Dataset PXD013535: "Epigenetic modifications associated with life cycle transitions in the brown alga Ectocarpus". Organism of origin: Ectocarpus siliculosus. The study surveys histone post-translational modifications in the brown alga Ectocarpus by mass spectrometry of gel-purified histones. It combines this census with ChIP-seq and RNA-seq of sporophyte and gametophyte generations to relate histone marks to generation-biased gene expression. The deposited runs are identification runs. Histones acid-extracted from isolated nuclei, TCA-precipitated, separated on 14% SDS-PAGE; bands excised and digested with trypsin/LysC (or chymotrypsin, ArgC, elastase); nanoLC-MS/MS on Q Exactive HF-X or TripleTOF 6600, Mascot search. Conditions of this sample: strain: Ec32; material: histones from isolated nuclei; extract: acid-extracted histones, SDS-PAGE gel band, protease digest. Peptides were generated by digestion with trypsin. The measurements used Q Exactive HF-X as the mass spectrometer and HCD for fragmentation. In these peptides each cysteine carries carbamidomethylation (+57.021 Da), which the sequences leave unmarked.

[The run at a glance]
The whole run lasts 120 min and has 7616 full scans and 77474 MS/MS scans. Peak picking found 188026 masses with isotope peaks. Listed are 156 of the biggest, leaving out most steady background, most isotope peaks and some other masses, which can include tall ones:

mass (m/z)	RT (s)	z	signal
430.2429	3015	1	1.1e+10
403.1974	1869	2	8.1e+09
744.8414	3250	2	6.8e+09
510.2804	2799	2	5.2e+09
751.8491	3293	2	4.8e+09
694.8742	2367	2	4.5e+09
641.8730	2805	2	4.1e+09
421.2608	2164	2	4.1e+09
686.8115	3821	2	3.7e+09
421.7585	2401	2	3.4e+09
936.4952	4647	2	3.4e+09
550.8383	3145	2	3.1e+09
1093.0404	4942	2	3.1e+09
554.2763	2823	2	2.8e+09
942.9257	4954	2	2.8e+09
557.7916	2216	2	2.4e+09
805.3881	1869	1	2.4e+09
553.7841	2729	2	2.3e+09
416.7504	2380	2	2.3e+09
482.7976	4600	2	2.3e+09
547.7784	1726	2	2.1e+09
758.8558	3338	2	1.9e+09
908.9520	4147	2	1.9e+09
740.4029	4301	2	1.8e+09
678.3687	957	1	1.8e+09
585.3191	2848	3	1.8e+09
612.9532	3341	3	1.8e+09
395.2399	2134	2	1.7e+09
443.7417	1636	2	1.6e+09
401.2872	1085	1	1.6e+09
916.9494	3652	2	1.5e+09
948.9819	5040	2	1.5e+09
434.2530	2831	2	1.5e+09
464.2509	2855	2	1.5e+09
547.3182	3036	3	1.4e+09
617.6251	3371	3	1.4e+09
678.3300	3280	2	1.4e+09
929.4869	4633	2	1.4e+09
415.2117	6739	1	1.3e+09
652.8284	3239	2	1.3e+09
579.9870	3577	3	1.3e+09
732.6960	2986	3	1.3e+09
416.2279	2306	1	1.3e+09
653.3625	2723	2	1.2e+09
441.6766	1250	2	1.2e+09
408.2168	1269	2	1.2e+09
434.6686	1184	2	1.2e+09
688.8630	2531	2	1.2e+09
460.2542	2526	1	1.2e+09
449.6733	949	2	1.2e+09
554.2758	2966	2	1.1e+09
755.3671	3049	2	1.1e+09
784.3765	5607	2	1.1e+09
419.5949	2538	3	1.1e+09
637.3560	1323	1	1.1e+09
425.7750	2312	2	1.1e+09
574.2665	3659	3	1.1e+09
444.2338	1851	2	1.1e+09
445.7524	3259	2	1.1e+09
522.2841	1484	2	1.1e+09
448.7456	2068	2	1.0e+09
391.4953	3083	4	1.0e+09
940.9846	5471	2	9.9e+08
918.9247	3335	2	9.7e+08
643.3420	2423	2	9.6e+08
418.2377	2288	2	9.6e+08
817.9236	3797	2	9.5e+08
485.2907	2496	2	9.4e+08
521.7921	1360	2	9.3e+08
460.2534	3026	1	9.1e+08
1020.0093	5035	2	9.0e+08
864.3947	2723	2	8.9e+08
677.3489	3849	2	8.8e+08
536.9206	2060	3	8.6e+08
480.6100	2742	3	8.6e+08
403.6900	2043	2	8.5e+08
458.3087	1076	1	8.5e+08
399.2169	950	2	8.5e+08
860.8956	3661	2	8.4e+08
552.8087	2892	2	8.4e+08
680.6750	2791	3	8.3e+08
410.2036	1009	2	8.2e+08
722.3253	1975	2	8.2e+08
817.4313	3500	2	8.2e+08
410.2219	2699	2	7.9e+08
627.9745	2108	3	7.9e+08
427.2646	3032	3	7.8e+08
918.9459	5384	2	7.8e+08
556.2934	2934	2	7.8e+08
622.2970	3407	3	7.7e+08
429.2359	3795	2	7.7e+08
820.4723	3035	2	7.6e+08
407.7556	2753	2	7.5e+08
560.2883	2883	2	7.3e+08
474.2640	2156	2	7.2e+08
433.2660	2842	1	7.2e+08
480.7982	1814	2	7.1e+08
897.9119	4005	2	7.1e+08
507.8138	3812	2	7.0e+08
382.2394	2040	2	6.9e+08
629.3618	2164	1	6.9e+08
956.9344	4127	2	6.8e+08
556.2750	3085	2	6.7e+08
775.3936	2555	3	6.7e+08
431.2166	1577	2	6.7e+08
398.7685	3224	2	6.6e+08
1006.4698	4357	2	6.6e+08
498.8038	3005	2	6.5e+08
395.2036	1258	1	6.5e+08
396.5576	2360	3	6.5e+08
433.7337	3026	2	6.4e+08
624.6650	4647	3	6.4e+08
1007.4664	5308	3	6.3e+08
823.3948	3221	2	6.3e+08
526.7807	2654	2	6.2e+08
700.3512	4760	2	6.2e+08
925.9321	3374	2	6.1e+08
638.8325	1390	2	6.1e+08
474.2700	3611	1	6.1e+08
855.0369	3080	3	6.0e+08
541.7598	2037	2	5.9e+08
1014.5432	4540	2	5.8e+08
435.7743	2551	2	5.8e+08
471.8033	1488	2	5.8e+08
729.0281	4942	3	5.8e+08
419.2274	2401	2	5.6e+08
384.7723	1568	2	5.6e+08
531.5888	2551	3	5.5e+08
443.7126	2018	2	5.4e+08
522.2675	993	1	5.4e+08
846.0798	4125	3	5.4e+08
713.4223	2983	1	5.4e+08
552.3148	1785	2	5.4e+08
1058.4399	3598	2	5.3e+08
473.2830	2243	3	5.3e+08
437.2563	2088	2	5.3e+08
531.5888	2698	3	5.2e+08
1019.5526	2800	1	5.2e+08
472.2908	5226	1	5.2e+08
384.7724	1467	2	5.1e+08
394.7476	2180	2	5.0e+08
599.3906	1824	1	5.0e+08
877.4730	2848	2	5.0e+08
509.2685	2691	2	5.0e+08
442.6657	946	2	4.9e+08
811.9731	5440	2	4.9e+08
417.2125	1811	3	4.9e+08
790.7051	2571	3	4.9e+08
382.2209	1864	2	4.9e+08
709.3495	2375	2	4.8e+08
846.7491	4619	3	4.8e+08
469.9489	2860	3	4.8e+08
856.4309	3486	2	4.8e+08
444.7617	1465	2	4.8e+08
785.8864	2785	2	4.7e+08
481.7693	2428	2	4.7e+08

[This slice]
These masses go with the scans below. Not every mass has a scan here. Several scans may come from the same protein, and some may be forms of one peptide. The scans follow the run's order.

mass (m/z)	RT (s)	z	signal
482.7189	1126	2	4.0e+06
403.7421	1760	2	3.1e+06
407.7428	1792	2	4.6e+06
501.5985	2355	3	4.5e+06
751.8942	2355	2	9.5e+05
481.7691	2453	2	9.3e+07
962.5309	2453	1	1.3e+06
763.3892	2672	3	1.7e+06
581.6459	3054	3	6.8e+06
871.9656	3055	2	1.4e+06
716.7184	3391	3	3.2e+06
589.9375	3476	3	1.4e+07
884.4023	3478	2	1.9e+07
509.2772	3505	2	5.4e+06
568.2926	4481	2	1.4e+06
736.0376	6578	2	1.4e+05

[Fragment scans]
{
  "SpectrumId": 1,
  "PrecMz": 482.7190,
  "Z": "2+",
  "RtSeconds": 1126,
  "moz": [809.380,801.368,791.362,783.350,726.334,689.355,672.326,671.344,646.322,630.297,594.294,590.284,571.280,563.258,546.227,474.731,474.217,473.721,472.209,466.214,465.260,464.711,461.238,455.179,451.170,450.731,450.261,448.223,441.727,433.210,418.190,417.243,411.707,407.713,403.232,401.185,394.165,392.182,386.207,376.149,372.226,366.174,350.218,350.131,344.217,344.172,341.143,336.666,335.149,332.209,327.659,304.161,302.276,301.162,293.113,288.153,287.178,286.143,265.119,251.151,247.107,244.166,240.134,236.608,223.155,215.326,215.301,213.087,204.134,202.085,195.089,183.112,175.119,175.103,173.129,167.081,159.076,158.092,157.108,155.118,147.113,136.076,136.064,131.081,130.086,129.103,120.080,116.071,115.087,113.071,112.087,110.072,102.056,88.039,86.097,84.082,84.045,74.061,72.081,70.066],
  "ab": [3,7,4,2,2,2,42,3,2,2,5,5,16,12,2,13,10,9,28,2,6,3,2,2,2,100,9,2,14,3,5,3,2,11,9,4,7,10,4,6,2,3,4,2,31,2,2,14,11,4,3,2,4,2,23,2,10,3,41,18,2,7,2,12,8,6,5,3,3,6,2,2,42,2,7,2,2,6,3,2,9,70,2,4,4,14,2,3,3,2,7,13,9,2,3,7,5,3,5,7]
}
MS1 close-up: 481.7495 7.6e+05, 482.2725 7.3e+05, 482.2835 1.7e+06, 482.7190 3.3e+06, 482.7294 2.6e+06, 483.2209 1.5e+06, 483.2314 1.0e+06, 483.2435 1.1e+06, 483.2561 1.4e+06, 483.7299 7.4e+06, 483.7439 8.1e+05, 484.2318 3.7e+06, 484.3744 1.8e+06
Match: YETVHCR 0.99
From: Light harvesting complex protein (LHCP32, D7FV33)
Peak annotations:
| m/z | ion |
|---|---|
| 175.119 | y1 |
| 335.149 | y2 |
| 472.209 | y3 |
| 571.280 | y4 |
| 286.143 | y4^2 |
| 672.326 | y5 |
| 336.666 | y5^2 |
| 801.368 | y6 |
| 401.185 | y6^2 |
| 293.113 | b2 |
| 394.165 | b3 |
| 157.108 | y1-18 |
| 158.092 | y1-17 |
| 455.179 | y3-17 |
| 327.659 | y5-18^2 |
| 783.350 | y6-18 |
| 392.182 | y6-18^2 |
| 376.149 | b3-18 |
| 265.119 | a2 |
| 72.081 | Imm-V |
| 74.061 | Imm-T |
| 84.045 | Imm-E-18 |
| 102.056 | Imm-E |
| 110.072 | Imm-H |
| 112.087 | Imm-R-17 |
| 136.076 | Imm-Y |

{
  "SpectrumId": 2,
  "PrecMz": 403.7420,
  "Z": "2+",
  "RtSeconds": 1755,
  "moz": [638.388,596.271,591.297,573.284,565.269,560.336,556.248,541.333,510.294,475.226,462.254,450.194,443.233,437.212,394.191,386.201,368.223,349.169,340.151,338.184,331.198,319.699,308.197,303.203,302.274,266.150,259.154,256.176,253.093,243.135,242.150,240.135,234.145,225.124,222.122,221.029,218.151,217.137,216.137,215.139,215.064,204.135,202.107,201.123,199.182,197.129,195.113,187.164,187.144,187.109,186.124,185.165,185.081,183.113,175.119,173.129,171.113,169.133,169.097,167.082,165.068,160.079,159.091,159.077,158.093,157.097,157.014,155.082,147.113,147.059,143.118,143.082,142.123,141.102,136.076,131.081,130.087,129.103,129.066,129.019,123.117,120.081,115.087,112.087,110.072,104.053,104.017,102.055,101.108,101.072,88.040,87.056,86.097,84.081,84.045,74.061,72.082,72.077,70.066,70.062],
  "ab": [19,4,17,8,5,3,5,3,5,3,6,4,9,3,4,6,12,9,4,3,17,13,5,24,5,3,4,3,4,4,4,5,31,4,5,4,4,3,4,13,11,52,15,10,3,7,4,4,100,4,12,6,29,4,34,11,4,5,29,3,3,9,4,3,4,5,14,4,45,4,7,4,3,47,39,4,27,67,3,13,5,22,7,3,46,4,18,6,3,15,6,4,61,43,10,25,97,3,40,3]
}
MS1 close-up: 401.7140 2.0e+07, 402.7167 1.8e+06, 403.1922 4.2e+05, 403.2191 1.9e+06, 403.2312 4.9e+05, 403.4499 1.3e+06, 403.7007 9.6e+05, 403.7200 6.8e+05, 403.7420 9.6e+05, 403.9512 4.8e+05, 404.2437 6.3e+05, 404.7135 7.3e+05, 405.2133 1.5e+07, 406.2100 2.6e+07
Match: APPPIPSK 0.75
From: WW domain-containing protein (Esi_0264_0022, D8LJS0), if the peptide is right
Peak annotations:
| m/z | ion |
|---|---|
| 147.113 | y1 |
| 234.145 | y2 |
| 331.198 | y3 |
| 541.333 | y5 |
| 638.388 | y6 |
| 319.699 | y6^2 |
| 368.223 | y7^2 |
| 169.097 | b2 |
| 266.150 | b3 |
| 129.103 | y1-18 |
| 130.087 | y1-17 |
| 216.137 | y2-18 |
| 141.102 | a2 |
| 308.197 | internal PPI |
| 70.066 | Imm-P |
| 84.081 | Imm-K-17 |
| 86.097 | Imm-L/I |
| 101.108 | Imm-K |

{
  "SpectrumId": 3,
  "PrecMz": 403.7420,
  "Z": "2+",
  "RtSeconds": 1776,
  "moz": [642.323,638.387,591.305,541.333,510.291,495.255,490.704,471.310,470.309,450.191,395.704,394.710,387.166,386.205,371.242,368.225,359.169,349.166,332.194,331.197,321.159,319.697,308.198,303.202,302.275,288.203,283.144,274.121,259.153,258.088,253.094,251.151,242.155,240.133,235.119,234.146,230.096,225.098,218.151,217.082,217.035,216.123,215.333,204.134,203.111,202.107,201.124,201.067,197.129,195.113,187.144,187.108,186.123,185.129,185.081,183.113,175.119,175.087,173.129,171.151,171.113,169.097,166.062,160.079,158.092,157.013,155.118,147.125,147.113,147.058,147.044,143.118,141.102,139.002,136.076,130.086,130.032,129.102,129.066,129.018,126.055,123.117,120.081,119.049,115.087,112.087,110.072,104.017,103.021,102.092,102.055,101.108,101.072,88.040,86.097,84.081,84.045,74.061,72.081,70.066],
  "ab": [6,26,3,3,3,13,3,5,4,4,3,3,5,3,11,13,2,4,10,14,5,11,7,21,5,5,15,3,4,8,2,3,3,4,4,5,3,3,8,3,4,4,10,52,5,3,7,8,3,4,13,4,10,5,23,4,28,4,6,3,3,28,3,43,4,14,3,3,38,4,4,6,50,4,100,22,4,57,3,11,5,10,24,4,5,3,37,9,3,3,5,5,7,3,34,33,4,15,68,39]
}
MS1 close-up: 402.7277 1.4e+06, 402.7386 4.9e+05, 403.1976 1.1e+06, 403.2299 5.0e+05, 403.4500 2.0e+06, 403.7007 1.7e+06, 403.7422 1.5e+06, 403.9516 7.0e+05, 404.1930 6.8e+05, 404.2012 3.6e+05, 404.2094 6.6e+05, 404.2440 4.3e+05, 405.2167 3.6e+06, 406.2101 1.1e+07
Match: APPPIPSK 0.80
From: WW domain-containing protein (Esi_0264_0022, D8LJS0), if the peptide is right
Peak annotations:
| m/z | ion |
|---|---|
| 147.113 | y1 |
| 234.146 | y2 |
| 331.197 | y3 |
| 541.333 | y5 |
| 638.387 | y6 |
| 319.697 | y6^2 |
| 368.225 | y7^2 |
| 169.097 | b2 |
| 129.102 | y1-18 |
| 130.086 | y1-17 |
| 141.102 | a2 |
| 308.198 | internal PPI |
| 70.066 | Imm-P |
| 84.081 | Imm-K-17 |
| 86.097 | Imm-L/I |
| 101.108 | Imm-K |

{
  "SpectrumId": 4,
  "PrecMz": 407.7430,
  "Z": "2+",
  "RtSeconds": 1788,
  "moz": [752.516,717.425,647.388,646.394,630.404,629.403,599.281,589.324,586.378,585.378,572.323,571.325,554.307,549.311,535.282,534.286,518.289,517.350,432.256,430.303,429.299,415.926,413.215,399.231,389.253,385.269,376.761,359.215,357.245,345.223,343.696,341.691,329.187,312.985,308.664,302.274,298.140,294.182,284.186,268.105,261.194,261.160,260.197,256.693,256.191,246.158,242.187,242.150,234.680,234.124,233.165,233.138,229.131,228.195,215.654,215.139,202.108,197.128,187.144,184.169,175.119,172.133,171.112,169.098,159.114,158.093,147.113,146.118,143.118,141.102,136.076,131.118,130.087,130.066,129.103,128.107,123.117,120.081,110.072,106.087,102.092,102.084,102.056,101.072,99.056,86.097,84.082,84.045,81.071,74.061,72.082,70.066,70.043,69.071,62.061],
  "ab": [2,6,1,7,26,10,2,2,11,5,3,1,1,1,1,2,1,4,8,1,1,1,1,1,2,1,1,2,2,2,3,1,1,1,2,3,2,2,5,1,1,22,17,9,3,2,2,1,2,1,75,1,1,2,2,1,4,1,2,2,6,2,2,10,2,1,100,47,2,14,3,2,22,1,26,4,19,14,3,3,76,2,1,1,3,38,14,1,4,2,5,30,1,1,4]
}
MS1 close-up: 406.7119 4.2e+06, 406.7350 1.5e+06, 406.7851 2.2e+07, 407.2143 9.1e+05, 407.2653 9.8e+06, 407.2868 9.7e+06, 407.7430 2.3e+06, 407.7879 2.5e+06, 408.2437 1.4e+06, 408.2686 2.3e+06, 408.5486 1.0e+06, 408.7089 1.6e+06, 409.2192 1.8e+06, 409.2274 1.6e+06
Match: PAETLRK 0.75
From: Light harvesting complex protein (LHCP32, D7FV33), if the peptide is right
Peak annotations:
| m/z | ion |
|---|---|
| 147.113 | y1 |
| 517.350 | y4 |
| 646.394 | y5 |
| 717.425 | y6 |
| 359.215 | y6^2 |
| 169.098 | b2 |
| 298.140 | b3 |
| 129.103 | y1-18 |
| 130.087 | y1-17 |
| 141.102 | a2 |
| 399.231 | precursor-17^2 |
| 70.066 | Imm-P |
| 74.061 | Imm-T |
| 84.045 | Imm-E-18 |
| 84.082 | Imm-K-17 |
| 86.097 | Imm-L/I |
| 102.056 | Imm-E |

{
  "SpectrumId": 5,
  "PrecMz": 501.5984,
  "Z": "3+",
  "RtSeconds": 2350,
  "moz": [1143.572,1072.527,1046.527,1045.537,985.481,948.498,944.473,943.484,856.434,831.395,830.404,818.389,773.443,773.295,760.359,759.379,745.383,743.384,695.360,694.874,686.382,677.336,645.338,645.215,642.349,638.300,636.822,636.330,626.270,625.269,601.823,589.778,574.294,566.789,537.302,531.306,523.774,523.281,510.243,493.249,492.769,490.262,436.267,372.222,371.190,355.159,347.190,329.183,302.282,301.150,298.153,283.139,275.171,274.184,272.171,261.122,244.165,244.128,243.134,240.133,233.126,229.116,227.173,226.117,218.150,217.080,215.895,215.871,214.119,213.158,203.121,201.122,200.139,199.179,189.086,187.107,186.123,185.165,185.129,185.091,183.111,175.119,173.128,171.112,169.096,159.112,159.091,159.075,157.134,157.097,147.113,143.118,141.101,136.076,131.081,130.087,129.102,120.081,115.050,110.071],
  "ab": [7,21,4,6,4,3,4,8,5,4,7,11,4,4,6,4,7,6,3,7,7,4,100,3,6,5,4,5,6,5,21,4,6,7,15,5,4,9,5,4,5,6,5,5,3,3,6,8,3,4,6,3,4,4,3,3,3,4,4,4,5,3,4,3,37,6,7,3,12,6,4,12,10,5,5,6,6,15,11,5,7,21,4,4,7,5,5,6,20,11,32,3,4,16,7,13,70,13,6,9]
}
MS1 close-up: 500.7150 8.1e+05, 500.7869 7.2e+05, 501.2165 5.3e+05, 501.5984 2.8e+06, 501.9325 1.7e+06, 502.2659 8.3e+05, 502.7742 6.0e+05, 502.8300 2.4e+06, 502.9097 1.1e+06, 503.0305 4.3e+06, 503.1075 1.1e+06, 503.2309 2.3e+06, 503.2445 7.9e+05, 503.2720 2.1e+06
Match: GGVSESDRLAAIEAK 0.99
From: WW domain-containing protein (Esi_0264_0022, D8LJS0)
Peak annotations:
| m/z | ion |
|---|---|
| 147.113 | y1 |
| 218.150 | y2 |
| 347.190 | y3 |
| 531.306 | y5 |
| 436.267 | y8^2 |
| 537.302 | y10^2 |
| 601.823 | y11^2 |
| 645.338 | y12^2 |
| 694.874 | y13^2 |
| 115.050 | b2 |
| 214.119 | b3 |
| 301.150 | b4 |
| 129.102 | y1-18 |
| 130.087 | y1-17 |
| 200.139 | y2-18 |
| 201.122 | y2-17 |
| 329.183 | y3-18 |
| 636.330 | y12-18^2 |
| 636.822 | y12-17^2 |
| 283.139 | b4-18 |
| 186.123 | a3 |
| 226.117 | internal GVS-18 |
| 244.128 | internal GVS |

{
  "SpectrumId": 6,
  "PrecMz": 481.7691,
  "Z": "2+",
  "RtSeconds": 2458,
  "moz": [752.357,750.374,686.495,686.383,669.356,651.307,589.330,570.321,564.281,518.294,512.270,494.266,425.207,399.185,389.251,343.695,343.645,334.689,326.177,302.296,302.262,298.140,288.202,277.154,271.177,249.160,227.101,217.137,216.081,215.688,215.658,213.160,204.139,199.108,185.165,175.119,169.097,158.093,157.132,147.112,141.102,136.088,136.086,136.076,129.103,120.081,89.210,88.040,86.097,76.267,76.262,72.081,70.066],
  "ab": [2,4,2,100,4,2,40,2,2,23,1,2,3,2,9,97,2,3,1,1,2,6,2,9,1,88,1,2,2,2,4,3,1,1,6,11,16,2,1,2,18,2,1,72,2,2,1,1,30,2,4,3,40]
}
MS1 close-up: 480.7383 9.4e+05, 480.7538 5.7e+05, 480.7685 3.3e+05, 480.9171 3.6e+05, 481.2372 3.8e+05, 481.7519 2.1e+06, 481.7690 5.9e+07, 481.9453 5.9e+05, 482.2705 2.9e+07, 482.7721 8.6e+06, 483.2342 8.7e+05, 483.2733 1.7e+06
Match: YIPAETLR 0.99
From: Light harvesting complex protein (LHCP32, D7FV33)
Peak annotations:
| m/z | ion |
|---|---|
| 175.119 | y1 |
| 288.202 | y2 |
| 389.251 | y3 |
| 518.294 | y4 |
| 589.330 | y5 |
| 686.383 | y6 |
| 343.695 | y6^2 |
| 277.154 | b2 |
| 158.093 | y1-17 |
| 271.177 | y2-17 |
| 669.356 | y6-17 |
| 334.689 | y6-18^2 |
| 249.160 | a2 |
| 141.102 | internal PA-28 |
| 169.097 | internal PA |
| 298.140 | internal PAE |
| 399.185 | internal PAET |
| 512.270 | internal PAETL |
| 70.066 | Imm-P |
| 86.097 | Imm-L/I |
| 136.076 | Imm-Y |

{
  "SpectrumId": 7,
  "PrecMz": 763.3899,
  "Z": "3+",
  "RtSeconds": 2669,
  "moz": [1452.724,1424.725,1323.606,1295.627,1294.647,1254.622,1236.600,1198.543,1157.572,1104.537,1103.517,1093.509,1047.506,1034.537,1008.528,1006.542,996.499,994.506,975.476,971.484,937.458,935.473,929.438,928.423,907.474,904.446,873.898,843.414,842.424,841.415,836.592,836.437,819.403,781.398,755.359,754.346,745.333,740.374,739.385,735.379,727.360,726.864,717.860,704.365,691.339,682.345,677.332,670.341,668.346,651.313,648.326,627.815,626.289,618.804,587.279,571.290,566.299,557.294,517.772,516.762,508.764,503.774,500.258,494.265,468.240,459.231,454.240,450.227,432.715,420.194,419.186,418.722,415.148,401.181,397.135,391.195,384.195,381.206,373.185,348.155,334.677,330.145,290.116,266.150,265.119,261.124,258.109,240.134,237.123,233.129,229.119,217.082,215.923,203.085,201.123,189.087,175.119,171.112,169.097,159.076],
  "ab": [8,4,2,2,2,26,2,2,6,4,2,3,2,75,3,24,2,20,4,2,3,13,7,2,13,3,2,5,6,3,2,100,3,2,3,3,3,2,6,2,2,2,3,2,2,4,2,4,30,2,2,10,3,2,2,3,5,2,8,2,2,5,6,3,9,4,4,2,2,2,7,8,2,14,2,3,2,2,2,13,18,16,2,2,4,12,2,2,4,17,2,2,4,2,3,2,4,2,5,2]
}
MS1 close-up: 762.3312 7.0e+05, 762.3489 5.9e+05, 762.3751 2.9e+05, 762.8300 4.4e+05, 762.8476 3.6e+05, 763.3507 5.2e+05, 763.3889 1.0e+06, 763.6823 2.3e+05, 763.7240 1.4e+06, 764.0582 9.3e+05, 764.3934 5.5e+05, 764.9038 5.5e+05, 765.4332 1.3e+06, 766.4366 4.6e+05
Match: SSGPGR(+14.02)GGPPAVPYSAPAPAGGPGGR 0.60
From: WW domain-containing protein (Esi_0264_0022, D8LJS0), if the peptide is right
Peak annotations:
| m/z | ion |
|---|---|
| 175.119 | y1 |
| 500.258 | y6 |
| 571.290 | y7 |
| 668.346 | y8 |
| 334.677 | y8^2 |
| 739.385 | y9 |
| 836.437 | y10 |
| 418.722 | y10^2 |
| 907.474 | y11 |
| 454.240 | y11^2 |
| 994.506 | y12 |
| 1157.572 | y13 |
| 1254.622 | y14 |
| 627.815 | y14^2 |
| 1424.725 | y16 |
| 384.195 | b9^2 |
| 432.715 | b10^2 |
| 935.473 | b11 |
| 468.240 | b11^2 |
| 1034.537 | b12 |
| 517.772 | b12^2 |
| 566.299 | b13^2 |
| 1294.647 | b14 |
| 1452.724 | b16 |
| 726.864 | b16^2 |
| 819.403 | y10-17 |
| 618.804 | y14-18^2 |
| 459.231 | b11-18^2 |
| 508.764 | b12-18^2 |
| 557.294 | b13-18^2 |
| 682.345 | b15-18^2 |
| 717.860 | b16-18^2 |
| 1006.542 | a12 |
| 159.076 | internal SA |
| 169.097 | internal PA |
| 171.112 | internal AV |
| 233.129 | internal PY-28 |
| 240.134 | internal APA |
| 261.124 | internal PY |
| 266.150 | internal PPA |
| 330.145 | internal PYS-18 |
| 348.155 | internal PYS |
| 587.279 | internal PYSAPA |
| 727.360 | b16^2 iso1 |

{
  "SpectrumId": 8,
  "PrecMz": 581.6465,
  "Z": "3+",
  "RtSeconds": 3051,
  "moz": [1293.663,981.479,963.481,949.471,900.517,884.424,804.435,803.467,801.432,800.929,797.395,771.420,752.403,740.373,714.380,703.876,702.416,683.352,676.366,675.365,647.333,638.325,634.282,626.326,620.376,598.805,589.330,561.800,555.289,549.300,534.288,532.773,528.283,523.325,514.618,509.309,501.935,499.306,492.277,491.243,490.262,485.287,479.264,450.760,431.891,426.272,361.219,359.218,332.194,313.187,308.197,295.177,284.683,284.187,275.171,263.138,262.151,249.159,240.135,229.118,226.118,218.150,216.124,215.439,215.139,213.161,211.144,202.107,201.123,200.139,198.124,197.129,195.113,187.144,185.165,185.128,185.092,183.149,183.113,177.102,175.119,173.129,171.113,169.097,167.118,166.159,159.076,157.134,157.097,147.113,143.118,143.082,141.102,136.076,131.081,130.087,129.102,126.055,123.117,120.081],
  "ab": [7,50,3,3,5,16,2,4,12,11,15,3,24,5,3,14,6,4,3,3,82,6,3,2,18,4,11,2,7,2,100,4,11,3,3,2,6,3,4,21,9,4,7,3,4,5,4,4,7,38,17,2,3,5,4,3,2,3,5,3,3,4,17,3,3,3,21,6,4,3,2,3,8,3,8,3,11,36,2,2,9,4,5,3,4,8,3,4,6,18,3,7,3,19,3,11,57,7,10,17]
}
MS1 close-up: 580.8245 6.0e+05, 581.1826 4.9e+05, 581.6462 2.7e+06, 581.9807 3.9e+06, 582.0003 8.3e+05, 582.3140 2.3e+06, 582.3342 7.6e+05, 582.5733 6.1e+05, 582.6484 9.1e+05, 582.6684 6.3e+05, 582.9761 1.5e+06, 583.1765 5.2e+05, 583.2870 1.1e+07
Match: AAPPLPSKPSGGGFFGGAK 0.99
From: WW domain-containing protein (Esi_0264_0022, D8LJS0)
Peak annotations:
| m/z | ion |
|---|---|
| 147.113 | y1 |
| 218.150 | y2 |
| 275.171 | y3 |
| 332.194 | y4 |
| 479.264 | y5 |
| 626.326 | y6 |
| 683.352 | y7 |
| 740.373 | y8 |
| 797.395 | y9 |
| 884.424 | y10 |
| 981.479 | y11 |
| 491.243 | y11^2 |
| 555.289 | y12^2 |
| 598.805 | y13^2 |
| 1293.663 | y14 |
| 647.333 | y14^2 |
| 703.876 | y15^2 |
| 752.403 | y16^2 |
| 501.935 | y16^3 |
| 800.929 | y17^2 |
| 534.288 | y17^3 |
| 143.082 | b2 |
| 240.135 | b3 |
| 129.102 | y1-18 |
| 130.087 | y1-17 |
| 200.139 | y2-18 |
| 201.123 | y2-17 |
| 638.325 | y14-18^2 |
| 295.177 | internal PSK-18 |
| 308.197 | internal PPL |
| 313.187 | internal PSK |
| 426.272 | internal LPSK |
| 523.325 | internal PLPSK |
| 620.376 | internal PPLPSK |
| 120.081 | Imm-F |
| 801.432 | y17^2 iso1 |

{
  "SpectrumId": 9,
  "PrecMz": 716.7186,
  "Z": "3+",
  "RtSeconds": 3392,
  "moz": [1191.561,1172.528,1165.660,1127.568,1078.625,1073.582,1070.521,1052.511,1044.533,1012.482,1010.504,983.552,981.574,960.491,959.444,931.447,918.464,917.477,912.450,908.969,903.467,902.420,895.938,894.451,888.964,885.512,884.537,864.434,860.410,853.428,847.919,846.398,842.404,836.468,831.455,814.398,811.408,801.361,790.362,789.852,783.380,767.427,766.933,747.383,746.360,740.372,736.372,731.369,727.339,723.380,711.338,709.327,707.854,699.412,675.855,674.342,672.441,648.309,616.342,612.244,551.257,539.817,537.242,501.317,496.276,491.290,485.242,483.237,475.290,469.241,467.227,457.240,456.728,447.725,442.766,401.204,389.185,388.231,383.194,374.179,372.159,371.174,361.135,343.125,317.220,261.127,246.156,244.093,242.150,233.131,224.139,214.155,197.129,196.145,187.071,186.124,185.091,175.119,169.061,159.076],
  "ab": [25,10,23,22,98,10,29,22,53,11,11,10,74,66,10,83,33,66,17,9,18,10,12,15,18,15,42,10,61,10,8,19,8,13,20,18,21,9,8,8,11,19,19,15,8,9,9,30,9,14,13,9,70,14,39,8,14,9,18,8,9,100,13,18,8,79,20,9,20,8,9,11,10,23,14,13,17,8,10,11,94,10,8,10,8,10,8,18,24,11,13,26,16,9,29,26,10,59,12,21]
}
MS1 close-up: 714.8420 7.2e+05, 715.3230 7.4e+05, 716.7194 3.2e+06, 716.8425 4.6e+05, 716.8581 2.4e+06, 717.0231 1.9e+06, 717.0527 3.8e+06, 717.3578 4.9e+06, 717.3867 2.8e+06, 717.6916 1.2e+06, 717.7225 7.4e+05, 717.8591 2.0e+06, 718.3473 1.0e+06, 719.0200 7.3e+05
Match: SAGKPAGGGGATASPPPDLLASIR 0.90
From: WW domain-containing protein (Esi_0264_0022, D8LJS0)
Peak annotations:
| m/z | ion |
|---|---|
| 175.119 | y1 |
| 672.441 | y6 |
| 442.766 | y8^2 |
| 981.574 | y9 |
| 491.290 | y9^2 |
| 1078.625 | y10 |
| 539.817 | y10^2 |
| 1165.660 | y11 |
| 159.076 | b2 |
| 740.372 | b10 |
| 811.408 | b11 |
| 912.450 | b12 |
| 456.728 | b12^2 |
| 1070.521 | b14 |
| 894.451 | b12-18 |
| 447.725 | b12-18^2 |
| 1052.511 | b14-18 |
Apparently also in the isolation window: QLM(+15.99)LAEDDLAAAR [z=2] - b2 242.150, y2 246.156, y4 388.231, b3 389.185, y5 501.317, y6 616.342, y7 731.369, y8 860.410, y9 931.447, y10 1044.533, y11 1191.561

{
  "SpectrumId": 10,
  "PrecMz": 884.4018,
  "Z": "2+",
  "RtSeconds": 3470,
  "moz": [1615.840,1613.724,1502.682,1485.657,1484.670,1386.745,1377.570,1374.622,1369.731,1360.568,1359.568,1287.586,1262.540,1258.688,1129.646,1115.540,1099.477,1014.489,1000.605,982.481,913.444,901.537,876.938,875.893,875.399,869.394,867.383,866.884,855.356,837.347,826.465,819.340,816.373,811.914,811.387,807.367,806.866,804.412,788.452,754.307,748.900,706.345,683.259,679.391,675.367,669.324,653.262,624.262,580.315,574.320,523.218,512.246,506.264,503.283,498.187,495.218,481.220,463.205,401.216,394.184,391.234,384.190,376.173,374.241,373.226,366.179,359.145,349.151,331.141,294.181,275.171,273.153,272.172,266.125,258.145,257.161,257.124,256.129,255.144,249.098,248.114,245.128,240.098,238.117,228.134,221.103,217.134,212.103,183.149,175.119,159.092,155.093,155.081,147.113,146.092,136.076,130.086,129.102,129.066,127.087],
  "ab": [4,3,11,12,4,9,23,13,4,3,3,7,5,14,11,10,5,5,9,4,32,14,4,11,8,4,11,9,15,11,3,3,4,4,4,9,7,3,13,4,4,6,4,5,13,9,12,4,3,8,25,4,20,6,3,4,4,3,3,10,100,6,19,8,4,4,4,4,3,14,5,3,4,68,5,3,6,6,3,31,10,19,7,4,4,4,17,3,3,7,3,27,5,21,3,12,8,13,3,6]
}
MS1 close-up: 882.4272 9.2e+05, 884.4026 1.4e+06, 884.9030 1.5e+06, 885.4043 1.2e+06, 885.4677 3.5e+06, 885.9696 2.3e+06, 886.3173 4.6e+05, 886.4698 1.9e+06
Match: HQQSGDTTPFYDPFK 0.99
From: Light harvesting complex protein (LHCP32, D7FV33)
Peak annotations:
| m/z | ion |
|---|---|
| 147.113 | y1 |
| 294.181 | y2 |
| 391.234 | y3 |
| 506.264 | y4 |
| 669.324 | y5 |
| 913.444 | y7 |
| 1014.489 | y8 |
| 1115.540 | y9 |
| 1287.586 | y11 |
| 1374.622 | y12 |
| 1502.682 | y13 |
| 266.125 | b2 |
| 394.184 | b3 |
| 481.220 | b4 |
| 653.262 | b6 |
| 754.307 | b7 |
| 855.356 | b8 |
| 1099.477 | b10 |
| 1262.540 | b11 |
| 1377.570 | b12 |
| 129.102 | y1-18 |
| 130.086 | y1-17 |
| 373.226 | y3-18 |
| 1484.670 | y13-18 |
| 1485.657 | y13-17 |
| 1613.724 | y14-17 |
| 806.866 | y14-18^2 |
| 807.367 | y14-17^2 |
| 248.114 | b2-18 |
| 249.098 | b2-17 |
| 376.173 | b3-18 |
| 463.205 | b4-18 |
| 837.347 | b8-18 |
| 1359.568 | b12-18 |
| 875.399 | precursor-18^2 |
| 875.893 | precursor-17^2 |
| 217.134 | internal PF-28 |
| 245.128 | internal PF |
| 257.124 | internal QQ |
| 523.218 | internal PFYD |
| 136.076 | Imm-Y |
| 1360.568 | b12-18 iso1 |

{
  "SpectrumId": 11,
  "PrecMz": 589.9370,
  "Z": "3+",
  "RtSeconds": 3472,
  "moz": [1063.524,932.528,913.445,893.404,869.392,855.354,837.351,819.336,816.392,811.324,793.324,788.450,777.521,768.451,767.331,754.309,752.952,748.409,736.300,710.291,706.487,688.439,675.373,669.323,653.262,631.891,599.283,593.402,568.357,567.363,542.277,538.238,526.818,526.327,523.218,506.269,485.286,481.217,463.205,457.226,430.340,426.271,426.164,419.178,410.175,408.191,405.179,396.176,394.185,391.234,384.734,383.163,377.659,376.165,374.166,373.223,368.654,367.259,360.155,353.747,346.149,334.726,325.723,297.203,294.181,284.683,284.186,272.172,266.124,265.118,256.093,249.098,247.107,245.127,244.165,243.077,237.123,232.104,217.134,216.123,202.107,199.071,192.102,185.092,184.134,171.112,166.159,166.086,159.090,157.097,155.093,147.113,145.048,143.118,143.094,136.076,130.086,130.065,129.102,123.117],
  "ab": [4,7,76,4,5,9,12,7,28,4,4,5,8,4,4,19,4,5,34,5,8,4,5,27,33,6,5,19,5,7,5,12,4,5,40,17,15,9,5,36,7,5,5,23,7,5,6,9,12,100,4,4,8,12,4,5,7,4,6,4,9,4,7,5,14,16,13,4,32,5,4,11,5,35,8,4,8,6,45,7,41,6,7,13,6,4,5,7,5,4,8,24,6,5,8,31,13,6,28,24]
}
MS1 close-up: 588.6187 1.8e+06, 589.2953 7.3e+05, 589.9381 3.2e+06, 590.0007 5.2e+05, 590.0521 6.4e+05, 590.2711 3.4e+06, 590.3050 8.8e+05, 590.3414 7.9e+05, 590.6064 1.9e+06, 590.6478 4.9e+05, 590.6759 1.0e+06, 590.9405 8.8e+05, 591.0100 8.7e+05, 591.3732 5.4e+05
The same neutral mass as scan 10, in a different charge state and at about the same time. Recurring here: that scan's b6, b7, b8, y1, y2, y3, y5 and y7.
Match: HQQSGDTTPFYDPFK 0.99
From: Light harvesting complex protein (LHCP32, D7FV33)
Peak annotations:
| m/z | ion |
|---|---|
| 147.113 | y1 |
| 294.181 | y2 |
| 391.234 | y3 |
| 669.323 | y5 |
| 816.392 | y6 |
| 913.445 | y7 |
| 457.226 | y7^2 |
| 266.124 | b2 |
| 394.185 | b3 |
| 481.217 | b4 |
| 538.238 | b5 |
| 653.262 | b6 |
| 754.309 | b7 |
| 377.659 | b7^2 |
| 855.354 | b8 |
| 129.102 | y1-18 |
| 130.086 | y1-17 |
| 373.223 | y3-18 |
| 249.098 | b2-17 |
| 463.205 | b4-18 |
| 232.104 | b4-18^2 |
| 736.300 | b7-18 |
| 368.654 | b7-18^2 |
| 837.351 | b8-18 |
| 419.178 | b8-18^2 |
| 217.134 | internal PF-28 |
| 245.127 | internal PF |
| 360.155 | internal DPF |
| 408.191 | internal PFY |
| 426.164 | internal FYD |
| 523.218 | internal PFYD |
| 136.076 | Imm-Y |

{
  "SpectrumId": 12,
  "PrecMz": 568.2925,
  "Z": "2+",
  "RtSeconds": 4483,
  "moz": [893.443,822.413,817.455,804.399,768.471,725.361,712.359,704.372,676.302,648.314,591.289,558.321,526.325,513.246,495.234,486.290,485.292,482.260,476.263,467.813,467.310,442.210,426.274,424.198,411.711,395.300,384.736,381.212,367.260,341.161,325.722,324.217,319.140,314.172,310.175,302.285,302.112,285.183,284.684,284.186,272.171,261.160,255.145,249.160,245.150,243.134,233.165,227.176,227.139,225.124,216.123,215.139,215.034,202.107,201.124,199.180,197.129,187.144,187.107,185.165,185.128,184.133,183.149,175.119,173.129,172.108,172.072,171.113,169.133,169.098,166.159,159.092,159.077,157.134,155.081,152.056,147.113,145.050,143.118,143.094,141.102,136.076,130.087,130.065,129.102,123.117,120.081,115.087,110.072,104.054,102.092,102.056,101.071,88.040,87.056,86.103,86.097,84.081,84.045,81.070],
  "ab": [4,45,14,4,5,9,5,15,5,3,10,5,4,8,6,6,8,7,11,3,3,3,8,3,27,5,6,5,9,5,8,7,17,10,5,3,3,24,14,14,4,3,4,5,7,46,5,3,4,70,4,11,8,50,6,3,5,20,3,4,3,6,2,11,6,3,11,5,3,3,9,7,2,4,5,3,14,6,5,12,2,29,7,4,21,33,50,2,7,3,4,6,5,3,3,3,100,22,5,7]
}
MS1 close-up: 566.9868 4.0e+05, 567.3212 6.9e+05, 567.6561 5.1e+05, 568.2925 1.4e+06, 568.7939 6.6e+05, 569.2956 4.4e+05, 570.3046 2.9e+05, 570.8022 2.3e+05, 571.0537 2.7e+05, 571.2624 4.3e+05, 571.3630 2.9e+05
Match: (+42.01)-SLAPGWTAYK 0.99
From: WW domain-containing protein (Esi_0264_0022, D8LJS0)
Peak annotations:
| m/z | ion |
|---|---|
| 147.113 | y1 |
| 310.175 | y2 |
| 381.212 | y3 |
| 482.260 | y4 |
| 725.361 | y6 |
| 822.413 | y7 |
| 411.711 | y7^2 |
| 893.443 | y8 |
| 243.134 | b2 |
| 314.172 | b3 |
| 129.102 | y1-18 |
| 130.087 | y1-17 |
| 804.399 | y7-18 |
| 225.124 | b2-18 |
| 102.056 | a1 |
| 215.139 | a2 |
| 341.161 | internal PGW |
| 442.210 | internal PGWT |
| 513.246 | internal PGWTA |
| 84.081 | Imm-K-17 |
| 86.097 | Imm-L/I |
| 136.076 | Imm-Y |
| 159.092 | Imm-W |

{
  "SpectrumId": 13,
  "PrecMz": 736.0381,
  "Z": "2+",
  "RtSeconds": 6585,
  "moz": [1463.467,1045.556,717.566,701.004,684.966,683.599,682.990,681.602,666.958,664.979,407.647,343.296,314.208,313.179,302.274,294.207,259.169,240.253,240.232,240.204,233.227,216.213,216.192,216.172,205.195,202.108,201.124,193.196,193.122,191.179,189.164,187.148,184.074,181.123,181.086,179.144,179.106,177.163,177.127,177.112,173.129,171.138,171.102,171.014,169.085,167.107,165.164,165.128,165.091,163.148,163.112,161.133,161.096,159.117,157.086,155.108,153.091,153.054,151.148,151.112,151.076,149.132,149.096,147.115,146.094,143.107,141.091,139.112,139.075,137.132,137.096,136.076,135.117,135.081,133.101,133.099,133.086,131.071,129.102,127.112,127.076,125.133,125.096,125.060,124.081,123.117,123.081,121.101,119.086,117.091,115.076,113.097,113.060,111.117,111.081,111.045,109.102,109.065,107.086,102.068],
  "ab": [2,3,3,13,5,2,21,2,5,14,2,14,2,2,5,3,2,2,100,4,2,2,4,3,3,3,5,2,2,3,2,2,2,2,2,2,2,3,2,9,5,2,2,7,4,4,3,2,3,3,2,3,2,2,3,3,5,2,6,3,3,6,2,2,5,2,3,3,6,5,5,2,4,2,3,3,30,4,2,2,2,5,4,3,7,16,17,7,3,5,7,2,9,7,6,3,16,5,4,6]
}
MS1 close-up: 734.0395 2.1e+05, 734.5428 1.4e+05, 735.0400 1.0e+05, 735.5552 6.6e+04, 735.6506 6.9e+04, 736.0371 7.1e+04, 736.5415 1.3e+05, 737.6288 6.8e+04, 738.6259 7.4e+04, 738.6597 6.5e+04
Match: none found

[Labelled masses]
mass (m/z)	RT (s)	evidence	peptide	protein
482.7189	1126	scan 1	YETVHCR	LHCP32
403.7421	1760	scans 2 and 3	APPPIPSK (uncertain)	WW domain-containing protein (D8LJS0), if the peptide is right
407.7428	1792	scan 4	PAETLRK (uncertain)	LHCP32, if the peptide is right
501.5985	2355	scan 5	GGVSESDRLAAIEAK	WW domain-containing protein (D8LJS0)
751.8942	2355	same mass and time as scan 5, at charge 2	GGVSESDRLAAIEAK	WW domain-containing protein (D8LJS0)
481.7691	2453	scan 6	YIPAETLR	LHCP32
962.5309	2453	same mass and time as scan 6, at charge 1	YIPAETLR	LHCP32
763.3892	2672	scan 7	SSGPGR(+14.02)GGPPAVPYSAPAPAGGPGGR (uncertain)	WW domain-containing protein (D8LJS0), if the peptide is right
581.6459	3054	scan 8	AAPPLPSKPSGGGFFGGAK	WW domain-containing protein (D8LJS0)
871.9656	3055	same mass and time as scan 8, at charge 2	AAPPLPSKPSGGGFFGGAK	WW domain-containing protein (D8LJS0)
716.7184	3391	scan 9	SAGKPAGGGGATASPPPDLLASIR	WW domain-containing protein (D8LJS0)
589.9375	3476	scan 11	HQQSGDTTPFYDPFK	LHCP32
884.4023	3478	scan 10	HQQSGDTTPFYDPFK	LHCP32
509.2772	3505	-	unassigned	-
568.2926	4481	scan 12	(+42.01)-SLAPGWTAYK	WW domain-containing protein (D8LJS0)
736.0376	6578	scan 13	unassigned	-

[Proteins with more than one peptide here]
- Scans 1, 6, 10 and 11: 3 peptides of Light harvesting complex protein (LHCP32, D7FV33). These scans cover residues 75-82, 84-90 and 147-161 of its 208 residues. Scan 4 may belong here too.
- Scans 5, 8, 9 and 12: 4 peptides of WW domain-containing protein (Esi_0264_0022, D8LJS0). These scans cover residues 2-11, 41-59, 61-84 and 274-288 of its 299 residues. Scans 2, 3 and 7 may belong here too.